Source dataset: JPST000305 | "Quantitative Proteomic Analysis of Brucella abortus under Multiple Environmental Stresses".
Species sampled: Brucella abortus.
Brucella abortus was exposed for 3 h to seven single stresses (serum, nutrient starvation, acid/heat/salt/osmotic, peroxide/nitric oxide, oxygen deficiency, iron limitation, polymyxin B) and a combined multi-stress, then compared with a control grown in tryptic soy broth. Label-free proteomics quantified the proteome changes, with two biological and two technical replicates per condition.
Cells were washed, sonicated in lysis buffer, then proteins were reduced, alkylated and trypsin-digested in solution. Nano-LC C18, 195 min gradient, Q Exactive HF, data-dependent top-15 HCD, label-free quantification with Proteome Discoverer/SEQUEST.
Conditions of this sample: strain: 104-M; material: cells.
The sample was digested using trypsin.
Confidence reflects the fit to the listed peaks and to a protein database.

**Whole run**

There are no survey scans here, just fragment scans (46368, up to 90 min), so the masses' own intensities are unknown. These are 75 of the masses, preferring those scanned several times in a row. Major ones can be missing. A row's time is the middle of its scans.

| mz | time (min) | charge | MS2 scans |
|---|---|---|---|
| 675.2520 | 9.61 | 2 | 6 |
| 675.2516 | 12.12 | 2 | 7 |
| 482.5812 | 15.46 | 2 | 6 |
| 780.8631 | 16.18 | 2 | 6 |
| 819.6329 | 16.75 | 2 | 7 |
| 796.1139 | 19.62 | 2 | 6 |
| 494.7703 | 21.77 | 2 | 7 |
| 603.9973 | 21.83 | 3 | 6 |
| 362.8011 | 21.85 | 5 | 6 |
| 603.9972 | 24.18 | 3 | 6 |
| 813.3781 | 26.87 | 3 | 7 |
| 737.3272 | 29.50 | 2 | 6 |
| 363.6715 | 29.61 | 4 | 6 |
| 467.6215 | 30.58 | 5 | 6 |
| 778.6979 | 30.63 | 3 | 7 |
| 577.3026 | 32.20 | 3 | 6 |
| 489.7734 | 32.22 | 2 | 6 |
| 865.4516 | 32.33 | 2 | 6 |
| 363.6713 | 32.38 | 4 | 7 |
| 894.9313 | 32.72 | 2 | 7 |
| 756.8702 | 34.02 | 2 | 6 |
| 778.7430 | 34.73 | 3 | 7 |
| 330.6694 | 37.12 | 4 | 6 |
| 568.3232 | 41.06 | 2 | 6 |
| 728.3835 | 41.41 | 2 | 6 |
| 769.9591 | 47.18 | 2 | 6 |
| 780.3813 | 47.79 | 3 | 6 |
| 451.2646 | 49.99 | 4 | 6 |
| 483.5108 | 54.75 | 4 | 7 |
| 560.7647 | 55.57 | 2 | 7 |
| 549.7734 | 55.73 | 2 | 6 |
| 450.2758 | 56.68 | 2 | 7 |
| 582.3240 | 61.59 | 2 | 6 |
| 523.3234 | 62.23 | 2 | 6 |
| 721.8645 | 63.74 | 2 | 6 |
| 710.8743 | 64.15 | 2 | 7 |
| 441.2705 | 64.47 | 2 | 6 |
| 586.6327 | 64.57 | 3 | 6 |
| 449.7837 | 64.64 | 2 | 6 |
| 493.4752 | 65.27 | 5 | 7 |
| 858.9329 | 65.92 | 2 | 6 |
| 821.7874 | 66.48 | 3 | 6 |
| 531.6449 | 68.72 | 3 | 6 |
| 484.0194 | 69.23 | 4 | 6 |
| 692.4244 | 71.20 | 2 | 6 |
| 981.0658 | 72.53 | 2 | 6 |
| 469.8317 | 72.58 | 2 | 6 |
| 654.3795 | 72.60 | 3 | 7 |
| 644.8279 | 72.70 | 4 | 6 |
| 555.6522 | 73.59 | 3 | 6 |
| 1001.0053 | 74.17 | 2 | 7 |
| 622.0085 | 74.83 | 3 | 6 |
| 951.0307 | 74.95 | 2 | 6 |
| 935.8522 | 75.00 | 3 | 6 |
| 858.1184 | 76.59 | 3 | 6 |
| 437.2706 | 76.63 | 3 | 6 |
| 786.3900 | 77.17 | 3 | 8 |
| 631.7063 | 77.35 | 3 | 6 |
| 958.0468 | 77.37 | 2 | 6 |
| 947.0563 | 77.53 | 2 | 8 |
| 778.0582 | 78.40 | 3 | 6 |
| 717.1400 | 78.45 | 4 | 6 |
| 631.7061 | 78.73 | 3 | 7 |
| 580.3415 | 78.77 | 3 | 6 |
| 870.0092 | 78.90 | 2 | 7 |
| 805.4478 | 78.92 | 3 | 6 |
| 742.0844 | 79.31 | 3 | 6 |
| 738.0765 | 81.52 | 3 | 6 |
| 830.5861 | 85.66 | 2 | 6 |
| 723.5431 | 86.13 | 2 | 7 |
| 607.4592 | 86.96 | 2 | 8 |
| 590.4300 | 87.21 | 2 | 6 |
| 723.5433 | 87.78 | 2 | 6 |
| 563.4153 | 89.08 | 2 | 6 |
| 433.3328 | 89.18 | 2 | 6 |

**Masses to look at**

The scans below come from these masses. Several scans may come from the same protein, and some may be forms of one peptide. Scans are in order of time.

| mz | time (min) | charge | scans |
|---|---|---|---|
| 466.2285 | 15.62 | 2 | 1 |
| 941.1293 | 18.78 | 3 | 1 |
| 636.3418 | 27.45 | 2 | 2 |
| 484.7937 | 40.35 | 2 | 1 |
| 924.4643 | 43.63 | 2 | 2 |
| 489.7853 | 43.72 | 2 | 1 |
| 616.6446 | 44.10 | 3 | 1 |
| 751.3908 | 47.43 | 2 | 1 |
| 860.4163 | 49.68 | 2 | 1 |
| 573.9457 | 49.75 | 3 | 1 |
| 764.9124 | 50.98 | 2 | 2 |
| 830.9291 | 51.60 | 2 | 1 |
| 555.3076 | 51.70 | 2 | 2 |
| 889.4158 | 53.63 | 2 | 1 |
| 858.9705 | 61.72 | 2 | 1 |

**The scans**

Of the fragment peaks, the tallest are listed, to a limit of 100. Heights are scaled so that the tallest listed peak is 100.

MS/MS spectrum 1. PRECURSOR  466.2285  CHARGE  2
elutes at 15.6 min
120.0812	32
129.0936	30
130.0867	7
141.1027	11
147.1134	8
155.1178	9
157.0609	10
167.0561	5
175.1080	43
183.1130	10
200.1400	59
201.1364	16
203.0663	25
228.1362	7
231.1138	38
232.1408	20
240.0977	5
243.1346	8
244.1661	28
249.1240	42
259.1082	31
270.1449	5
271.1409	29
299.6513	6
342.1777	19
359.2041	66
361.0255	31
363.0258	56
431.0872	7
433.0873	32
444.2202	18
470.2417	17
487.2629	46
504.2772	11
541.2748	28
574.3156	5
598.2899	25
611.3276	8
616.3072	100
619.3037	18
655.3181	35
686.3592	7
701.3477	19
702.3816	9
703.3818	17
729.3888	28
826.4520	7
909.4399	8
Ranking:
1. SDIEQPSR, probability 99%
From: Transcriptional regulator, GntR family (BruAb2_1014, F8WJU3)
Peak assignments: 359.2041 = y3 | 487.2629 = y4 | 616.3072 = y5 | 729.3888 = y6 | 203.0663 = b2 | 342.1777 = y3-NH3 | 598.2899 = y5-H2O | 299.6513 = y5-H2O++

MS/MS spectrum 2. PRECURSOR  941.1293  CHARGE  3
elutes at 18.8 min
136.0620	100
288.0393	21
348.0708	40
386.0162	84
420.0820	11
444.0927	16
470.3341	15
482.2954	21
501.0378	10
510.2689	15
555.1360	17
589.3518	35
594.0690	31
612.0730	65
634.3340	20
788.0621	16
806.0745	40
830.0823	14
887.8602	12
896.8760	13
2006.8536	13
Ranking: not identified

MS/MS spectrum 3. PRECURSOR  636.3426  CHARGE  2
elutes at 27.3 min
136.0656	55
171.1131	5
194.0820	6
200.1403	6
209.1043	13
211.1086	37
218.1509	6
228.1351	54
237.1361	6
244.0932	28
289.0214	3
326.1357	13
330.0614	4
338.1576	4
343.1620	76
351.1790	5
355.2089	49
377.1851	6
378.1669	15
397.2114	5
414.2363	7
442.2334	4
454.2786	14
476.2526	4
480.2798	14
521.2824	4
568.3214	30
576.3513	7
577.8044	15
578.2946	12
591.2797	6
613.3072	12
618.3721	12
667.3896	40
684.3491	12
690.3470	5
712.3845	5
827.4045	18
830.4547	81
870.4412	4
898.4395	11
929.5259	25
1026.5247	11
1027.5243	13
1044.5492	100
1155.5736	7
Ranking:
1. VQDVYVNVHAK, probability 99%
From: DUF922 domain-containing protein (BruAb1_1033, Q57DA2)
Peak assignments: 218.1509 = y2 | 355.2089 = y3 | 454.2786 = y4 | 568.3214 = y5 | 667.3896 = y6 | 830.4547 = y7 | 929.5259 = y8 | 1044.5492 = y9 | 228.1351 = b2 | 343.1620 = b3 | 442.2334 = b4 | 1027.5243 = y9-NH3 | 1155.5736 = y10-NH3 | 577.8044 = y10-H2O++ | 578.2946 = y10-NH3++ | 211.1086 = b2-NH3 | 326.1357 = b3-NH3 | 200.1403 = a2 | 414.2363 = a4 | 209.1043 = internal-HA | 237.1361 = internal-VH | 244.0932 = internal-QD | 351.1790 = internal-NVH | 377.1851 = internal-YVN | 378.1669 = internal-DVY | 476.2526 = internal-VYVN

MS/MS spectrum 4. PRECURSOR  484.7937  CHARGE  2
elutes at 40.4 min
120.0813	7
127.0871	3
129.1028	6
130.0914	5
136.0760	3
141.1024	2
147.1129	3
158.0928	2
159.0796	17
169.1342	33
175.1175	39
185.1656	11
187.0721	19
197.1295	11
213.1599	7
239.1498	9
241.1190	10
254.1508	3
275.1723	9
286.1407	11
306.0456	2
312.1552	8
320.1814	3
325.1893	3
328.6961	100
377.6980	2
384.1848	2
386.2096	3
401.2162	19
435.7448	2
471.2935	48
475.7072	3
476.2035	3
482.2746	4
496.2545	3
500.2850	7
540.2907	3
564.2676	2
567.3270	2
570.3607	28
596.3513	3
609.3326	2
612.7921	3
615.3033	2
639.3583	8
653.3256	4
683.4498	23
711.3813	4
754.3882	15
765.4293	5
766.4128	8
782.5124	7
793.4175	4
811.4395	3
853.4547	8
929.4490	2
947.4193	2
Ranking: not identified

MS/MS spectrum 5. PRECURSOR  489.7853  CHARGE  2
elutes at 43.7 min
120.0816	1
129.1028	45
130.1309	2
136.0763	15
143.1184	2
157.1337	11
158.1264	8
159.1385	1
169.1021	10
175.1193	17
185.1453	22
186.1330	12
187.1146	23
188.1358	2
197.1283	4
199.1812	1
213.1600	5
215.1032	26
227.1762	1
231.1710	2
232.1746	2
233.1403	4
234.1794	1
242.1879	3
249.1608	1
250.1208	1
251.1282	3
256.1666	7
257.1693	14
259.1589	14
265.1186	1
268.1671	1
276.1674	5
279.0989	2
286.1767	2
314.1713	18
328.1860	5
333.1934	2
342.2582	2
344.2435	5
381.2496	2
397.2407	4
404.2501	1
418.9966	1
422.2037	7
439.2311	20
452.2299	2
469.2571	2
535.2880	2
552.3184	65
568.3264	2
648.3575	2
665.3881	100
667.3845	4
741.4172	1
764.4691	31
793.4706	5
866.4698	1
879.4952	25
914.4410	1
Ranking:
1. VDVIIYTR, probability 99%
From: Glutaredoxin (grxC, Q57B16)
Peak assignments: 175.1193 = y1 | 276.1674 = y2 | 439.2311 = y3 | 552.3184 = y4 | 764.4691 = y6 | 879.4952 = y7 | 215.1032 = b2 | 314.1713 = b3 | 422.2037 = y3-NH3 | 535.2880 = y4-NH3 | 286.1767 = a3 | 199.1812 = internal-II-CO | 213.1600 = internal-VI | 227.1762 = internal-II | 265.1186 = internal-YT | 328.1860 = internal-DVI | 136.0763 = Imm-Y

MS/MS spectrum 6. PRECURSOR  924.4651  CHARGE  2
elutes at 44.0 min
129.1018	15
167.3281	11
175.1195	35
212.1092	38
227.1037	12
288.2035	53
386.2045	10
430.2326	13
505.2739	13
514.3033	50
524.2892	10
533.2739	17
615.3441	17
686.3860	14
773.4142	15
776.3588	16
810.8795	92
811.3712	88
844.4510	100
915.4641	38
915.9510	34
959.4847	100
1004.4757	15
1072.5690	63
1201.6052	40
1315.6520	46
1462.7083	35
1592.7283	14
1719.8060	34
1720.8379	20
Ranking:
1. KGAEFNEIDASATPELR, probability 99%
From: Glutaredoxin (grxC, Q57B16)
Peak assignments: 175.1195 = y1 | 288.2035 = y2 | 514.3033 = y4 | 615.3441 = y5 | 686.3860 = y6 | 773.4142 = y7 | 844.4510 = y8 | 959.4847 = y9 | 1072.5690 = y10 | 1201.6052 = y11 | 1315.6520 = y12 | 1462.7083 = y13 | 1719.8060 = y16 | 386.2045 = b4 | 533.2739 = b5 | 776.3588 = b7 | 1004.4757 = b9 | 915.4641 = precursor-H2O++ | 915.9510 = precursor-NH3++ | 227.1037 = internal-PE

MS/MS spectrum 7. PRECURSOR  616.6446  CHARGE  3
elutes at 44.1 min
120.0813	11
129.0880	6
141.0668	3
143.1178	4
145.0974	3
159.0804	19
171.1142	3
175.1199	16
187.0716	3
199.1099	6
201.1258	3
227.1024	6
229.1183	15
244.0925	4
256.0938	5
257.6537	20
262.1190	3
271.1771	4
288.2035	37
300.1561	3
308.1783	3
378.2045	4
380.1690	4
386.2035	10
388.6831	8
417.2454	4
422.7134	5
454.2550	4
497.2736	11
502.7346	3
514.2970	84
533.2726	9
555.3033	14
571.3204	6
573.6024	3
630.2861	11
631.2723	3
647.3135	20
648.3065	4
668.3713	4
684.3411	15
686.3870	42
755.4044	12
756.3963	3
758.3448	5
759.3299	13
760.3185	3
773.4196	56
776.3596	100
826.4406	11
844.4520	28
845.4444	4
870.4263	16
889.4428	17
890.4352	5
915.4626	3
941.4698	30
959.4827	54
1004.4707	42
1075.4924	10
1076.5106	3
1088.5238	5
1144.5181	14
Same neutral mass as scan 6, at another charge and at about the same time. The peaks in common include scan 6's b9, y1, y2, y4, y6, y7, y8 and y9.
Ranking:
1. KGAEFNEIDASATPELR, probability 99%
From: Glutaredoxin (grxC, Q57B16)
Peak assignments: 175.1199 = y1 | 288.2035 = y2 | 417.2454 = y3 | 514.2970 = y4 | 257.6537 = y4++ | 308.1783 = y5++ | 686.3870 = y6 | 773.4196 = y7 | 844.4520 = y8 | 959.4827 = y9 | 386.2035 = b4 | 533.2726 = b5 | 647.3135 = b6 | 776.3596 = b7 | 388.6831 = b7++ | 889.4428 = b8 | 1004.4707 = b9 | 502.7346 = b9++ | 271.1771 = y2-NH3 | 497.2736 = y4-NH3 | 668.3713 = y6-H2O | 755.4044 = y7-H2O | 756.3963 = y7-NH3 | 378.2045 = y7-H2O++ | 826.4406 = y8-H2O | 941.4698 = y9-H2O | 630.2861 = b6-NH3 | 758.3448 = b7-H2O | 759.3299 = b7-NH3 | 380.1690 = b7-NH3++ | 1144.5181 = b11-H2O | 171.1142 = internal-TP-CO | 187.0716 = internal-DA | 199.1099 = internal-TP | 201.1258 = internal-ID-CO | 227.1024 = internal-PE | 229.1183 = internal-ID | 244.0925 = internal-NE | 262.1190 = internal-FN | 300.1561 = internal-IDA | 120.0813 = Imm-F
Looks chimeric with: MPETSSEFAWETHAAR, 3+, precursor 617.28. Ions: 454.2550 = y4 | 555.3033 = y5 | 684.3411 = y6 | 870.4263 = y7 | 1088.5238 = y9

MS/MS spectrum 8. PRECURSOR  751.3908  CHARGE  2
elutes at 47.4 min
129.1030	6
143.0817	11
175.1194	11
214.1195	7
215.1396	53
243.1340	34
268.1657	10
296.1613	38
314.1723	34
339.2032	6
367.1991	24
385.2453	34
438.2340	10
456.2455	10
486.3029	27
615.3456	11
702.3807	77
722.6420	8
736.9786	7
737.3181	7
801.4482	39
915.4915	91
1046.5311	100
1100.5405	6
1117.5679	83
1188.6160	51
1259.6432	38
Ranking:
1. ELAAAMNVSETPIR, probability 99%
From: Transcriptional regulator, GntR family (BruAb2_1014, F8WJU3)
Peak assignments: 175.1194 = y1 | 486.3029 = y4 | 615.3456 = y5 | 702.3807 = y6 | 801.4482 = y7 | 915.4915 = y8 | 1046.5311 = y9 | 1117.5679 = y10 | 1188.6160 = y11 | 1259.6432 = y12 | 243.1340 = b2 | 314.1723 = b3 | 456.2455 = b5 | 1100.5405 = y10-NH3 | 296.1613 = b3-H2O | 367.1991 = b4-H2O | 438.2340 = b5-H2O | 215.1396 = a2 | 143.0817 = internal-AA | 214.1195 = internal-NV

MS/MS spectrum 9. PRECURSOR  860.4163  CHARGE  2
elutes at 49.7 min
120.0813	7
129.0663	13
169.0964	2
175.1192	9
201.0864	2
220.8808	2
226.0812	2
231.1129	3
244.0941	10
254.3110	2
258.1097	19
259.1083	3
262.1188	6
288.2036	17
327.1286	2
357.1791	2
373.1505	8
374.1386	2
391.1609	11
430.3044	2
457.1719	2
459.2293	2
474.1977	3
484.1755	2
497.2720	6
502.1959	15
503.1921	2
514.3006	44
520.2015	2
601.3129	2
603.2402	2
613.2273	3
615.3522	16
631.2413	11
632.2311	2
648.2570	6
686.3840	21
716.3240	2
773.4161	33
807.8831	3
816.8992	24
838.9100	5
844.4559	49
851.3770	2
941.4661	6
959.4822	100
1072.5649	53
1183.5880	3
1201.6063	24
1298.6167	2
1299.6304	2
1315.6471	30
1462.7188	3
Compared with scan 7, the neutral mass is about 128.09 Da lighter. The peaks in common include scan 7's y1, y2, y4, y6, y7, y8 and y9. Moved by the same mass: scan 7's b4 to 258.1097 (b3 here), b7 to 648.2570 (b6 here).
Ranking:
1. GAEFNEIDASATPELR, probability 99%
From: Glutaredoxin (grxC, Q57B16)
Peak assignments: 175.1192 = y1 | 288.2036 = y2 | 514.3006 = y4 | 615.3522 = y5 | 686.3840 = y6 | 773.4161 = y7 | 844.4559 = y8 | 959.4822 = y9 | 1072.5649 = y10 | 1201.6063 = y11 | 601.3129 = y11++ | 1315.6471 = y12 | 1462.7188 = y13 | 129.0663 = b2 | 258.1097 = b3 | 648.2570 = b6 | 497.2720 = y4-NH3 | 941.4661 = y9-H2O | 1183.5880 = y11-H2O | 1298.6167 = y12-NH3 | 502.1959 = b5-NH3 | 631.2413 = b6-NH3 | 201.0864 = internal-AE | 226.0812 = internal-NE-H2O | 244.0941 = internal-NE | 262.1188 = internal-FN | 357.1791 = internal-NEI | 373.1505 = internal-EFN-H2O | 391.1609 = internal-EFN | 520.2015 = internal-EFNE | 120.0813 = Imm-F | 1299.6304 = y12-NH3 13C

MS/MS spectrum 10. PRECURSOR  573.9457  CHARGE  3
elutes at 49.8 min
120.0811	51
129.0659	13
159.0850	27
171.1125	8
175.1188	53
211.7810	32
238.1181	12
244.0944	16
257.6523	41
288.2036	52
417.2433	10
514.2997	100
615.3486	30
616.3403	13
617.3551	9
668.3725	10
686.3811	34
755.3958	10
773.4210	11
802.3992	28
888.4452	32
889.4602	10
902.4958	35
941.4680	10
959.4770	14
Same neutral mass as scan 9, in a different charge state and at about the same time. Shared peaks include scan 9's b2, y1, y2, y4, y5, y6, y7 and y9.
Ranking:
1. GAEFNEIDASATPELR, probability 99%
From: Glutaredoxin (grxC, Q57B16)
Peak assignments: 175.1188 = y1 | 288.2036 = y2 | 417.2433 = y3 | 514.2997 = y4 | 257.6523 = y4++ | 615.3486 = y5 | 686.3811 = y6 | 773.4210 = y7 | 959.4770 = y9 | 129.0659 = b2 | 668.3725 = y6-H2O | 755.3958 = y7-H2O | 941.4680 = y9-H2O | 244.0944 = internal-NE | 120.0811 = Imm-F

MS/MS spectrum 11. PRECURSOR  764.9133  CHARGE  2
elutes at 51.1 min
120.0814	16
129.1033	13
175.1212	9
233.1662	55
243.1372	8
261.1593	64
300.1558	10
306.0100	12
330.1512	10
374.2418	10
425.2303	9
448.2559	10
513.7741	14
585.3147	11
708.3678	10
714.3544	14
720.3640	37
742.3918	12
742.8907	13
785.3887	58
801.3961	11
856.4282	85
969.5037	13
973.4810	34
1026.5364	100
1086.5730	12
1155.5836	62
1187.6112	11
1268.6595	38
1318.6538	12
Ranking:
1. LFLEGLAAEHATTR, probability 99%
From: Transcriptional regulator, GntR family (BruAb2_1014, F8WJU3)
Peak assignments: 175.1212 = y1 | 448.2559 = y4 | 585.3147 = y5 | 714.3544 = y6 | 785.3887 = y7 | 856.4282 = y8 | 969.5037 = y9 | 1026.5364 = y10 | 513.7741 = y10++ | 1155.5836 = y11 | 1268.6595 = y12 | 708.3678 = y13++ | 261.1593 = b2 | 374.2418 = b3 | 233.1662 = a2 | 300.1558 = internal-LEG | 120.0814 = Imm-F

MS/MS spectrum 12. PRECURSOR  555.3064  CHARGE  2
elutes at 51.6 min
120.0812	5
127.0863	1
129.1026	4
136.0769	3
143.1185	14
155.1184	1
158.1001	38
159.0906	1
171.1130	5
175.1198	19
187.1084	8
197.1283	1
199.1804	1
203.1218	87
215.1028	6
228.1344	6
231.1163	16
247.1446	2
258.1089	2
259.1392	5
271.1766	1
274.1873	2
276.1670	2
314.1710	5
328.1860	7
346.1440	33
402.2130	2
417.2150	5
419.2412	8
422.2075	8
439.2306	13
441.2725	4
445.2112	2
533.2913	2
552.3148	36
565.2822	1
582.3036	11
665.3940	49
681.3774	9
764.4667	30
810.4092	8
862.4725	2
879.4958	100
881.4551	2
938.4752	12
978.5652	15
Against scan 5, this peptide measures about 131.04 Da heavier. Shared peaks include that scan's y1, y2, y3, y4, y6 and y7. Shifted by that mass: that scan's b2 to 346.1440 (b3 here), b3 to 445.2112 (b4 here).
Ranking:
1. MVDVIIYTR, probability 99%
From: Glutaredoxin (grxC, Q57B16)
Peak assignments: 175.1198 = y1 | 276.1670 = y2 | 439.2306 = y3 | 552.3148 = y4 | 665.3940 = y5 | 764.4667 = y6 | 879.4958 = y7 | 978.5652 = y8 | 231.1163 = b2 | 346.1440 = b3 | 445.2112 = b4 | 259.1392 = y2-NH3 | 422.2075 = y3-NH3 | 862.4725 = y7-NH3 | 203.1218 = a2 | 417.2150 = a4 | 187.1084 = internal-VD-CO | 215.1028 = internal-VD | 314.1710 = internal-VDV | 328.1860 = internal-DVI | 441.2725 = internal-DVII | 136.0769 = Imm-Y

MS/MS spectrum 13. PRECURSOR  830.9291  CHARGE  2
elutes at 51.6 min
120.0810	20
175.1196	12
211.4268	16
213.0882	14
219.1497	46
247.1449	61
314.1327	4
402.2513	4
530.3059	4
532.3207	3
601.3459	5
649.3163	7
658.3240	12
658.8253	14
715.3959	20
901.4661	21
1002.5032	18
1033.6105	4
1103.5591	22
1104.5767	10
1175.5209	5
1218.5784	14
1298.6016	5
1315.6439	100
Ranking:
1. VFVPDTTWNAQVQR, probability 99%
From: DUF1254 domain-containing protein (BruAb1_0602, Q57EF4)
Peak assignments: 175.1196 = y1 | 402.2513 = y3 | 530.3059 = y4 | 601.3459 = y5 | 715.3959 = y6 | 901.4661 = y7 | 1002.5032 = y8 | 1103.5591 = y9 | 1218.5784 = y10 | 1315.6439 = y11 | 658.3240 = y11++ | 247.1449 = b2 | 1298.6016 = y11-NH3 | 649.3163 = y11-H2O++ | 219.1497 = a2 | 213.0882 = internal-PD | 314.1327 = internal-PDT | 120.0810 = Imm-F | 658.8253 = y11++ 13C

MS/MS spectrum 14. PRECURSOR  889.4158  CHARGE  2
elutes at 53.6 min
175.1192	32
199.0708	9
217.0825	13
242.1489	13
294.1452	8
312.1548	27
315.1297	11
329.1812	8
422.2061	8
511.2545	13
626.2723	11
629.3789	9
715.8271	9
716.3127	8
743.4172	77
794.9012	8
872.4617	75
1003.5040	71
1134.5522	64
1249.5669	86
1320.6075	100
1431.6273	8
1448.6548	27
Ranking:
1. ESIQADMMEGGQNLVR, probability 99%
From: Transcriptional regulator, GntR family (BruAb2_1014, F8WJU3)
Peak assignments: 175.1192 = y1 | 629.3789 = y5 | 743.4172 = y7 | 872.4617 = y8 | 1003.5040 = y9 | 1134.5522 = y10 | 1249.5669 = y11 | 1320.6075 = y12 | 1448.6548 = y13 | 217.0825 = b2 | 1431.6273 = y13-NH3 | 715.8271 = y13-H2O++ | 199.0708 = b2-H2O | 312.1548 = b3-H2O | 511.2545 = b5-H2O | 626.2723 = b6-H2O | 242.1489 = internal-IQ | 315.1297 = internal-QAD | 329.1812 = internal-SIQ

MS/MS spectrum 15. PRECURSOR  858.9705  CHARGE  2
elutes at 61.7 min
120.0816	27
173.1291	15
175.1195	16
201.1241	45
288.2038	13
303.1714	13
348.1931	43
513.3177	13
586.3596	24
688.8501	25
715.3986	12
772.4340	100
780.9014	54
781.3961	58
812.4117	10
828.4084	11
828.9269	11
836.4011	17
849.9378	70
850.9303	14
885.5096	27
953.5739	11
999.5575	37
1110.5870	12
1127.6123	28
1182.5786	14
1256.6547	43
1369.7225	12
Ranking:
1. SIFIEQNIGEGAAVLR, probability 99%
From: DUF1254 domain-containing protein (BruAb1_0602, Q57EF4)
Peak assignments: 175.1195 = y1 | 288.2038 = y2 | 586.3596 = y6 | 715.3986 = y7 | 772.4340 = y8 | 885.5096 = y9 | 999.5575 = y10 | 1127.6123 = y11 | 1256.6547 = y12 | 1369.7225 = y13 | 201.1241 = b2 | 348.1931 = b3 | 1110.5870 = y11-NH3 | 173.1291 = a2 | 120.0816 = Imm-F

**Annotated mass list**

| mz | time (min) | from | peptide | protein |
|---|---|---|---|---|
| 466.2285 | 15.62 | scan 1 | SDIEQPSR | Transcriptional regulator, GntR family (F8WJU3) |
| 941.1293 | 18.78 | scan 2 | no label | - |
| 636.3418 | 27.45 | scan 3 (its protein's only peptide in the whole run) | VQDVYVNVHAK | DUF922 domain-containing protein (Q57DA2) (rests on one peptide) |
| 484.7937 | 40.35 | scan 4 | no label | - |
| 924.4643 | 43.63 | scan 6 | KGAEFNEIDASATPELR | grxC |
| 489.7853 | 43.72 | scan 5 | VDVIIYTR | grxC |
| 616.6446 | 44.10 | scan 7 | KGAEFNEIDASATPELR | grxC |
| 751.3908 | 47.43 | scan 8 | ELAAAMNVSETPIR | Transcriptional regulator, GntR family (F8WJU3) |
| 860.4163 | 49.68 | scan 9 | GAEFNEIDASATPELR | grxC |
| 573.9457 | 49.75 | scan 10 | GAEFNEIDASATPELR | grxC |
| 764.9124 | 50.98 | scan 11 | LFLEGLAAEHATTR | Transcriptional regulator, GntR family (F8WJU3) |
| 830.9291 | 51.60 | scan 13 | VFVPDTTWNAQVQR | DUF1254 domain-containing protein (Q57EF4) |
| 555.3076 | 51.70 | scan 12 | MVDVIIYTR | grxC |
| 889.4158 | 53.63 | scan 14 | ESIQADMMEGGQNLVR | Transcriptional regulator, GntR family (F8WJU3) |
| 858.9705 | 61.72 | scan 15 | SIFIEQNIGEGAAVLR | DUF1254 domain-containing protein (Q57EF4) |

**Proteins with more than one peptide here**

- Scans 1, 8, 11 and 14: 4 peptides of Transcriptional regulator, GntR family (BruAb2_1014, F8WJU3). These scans cover residues 3-10, 51-64, 102-115 and 212-227 of its 243 residues.
- Scans 5, 6, 7, 9, 10 and 12: 4 peptides of Glutaredoxin (grxC, Q57B16). These scans cover residues 1-9 and 25-41 of its 88 residues.
- Scans 13 and 15: 2 peptides of DUF1254 domain-containing protein (BruAb1_0602, Q57EF4). These scans cover residues 138-167 of its 180 residues.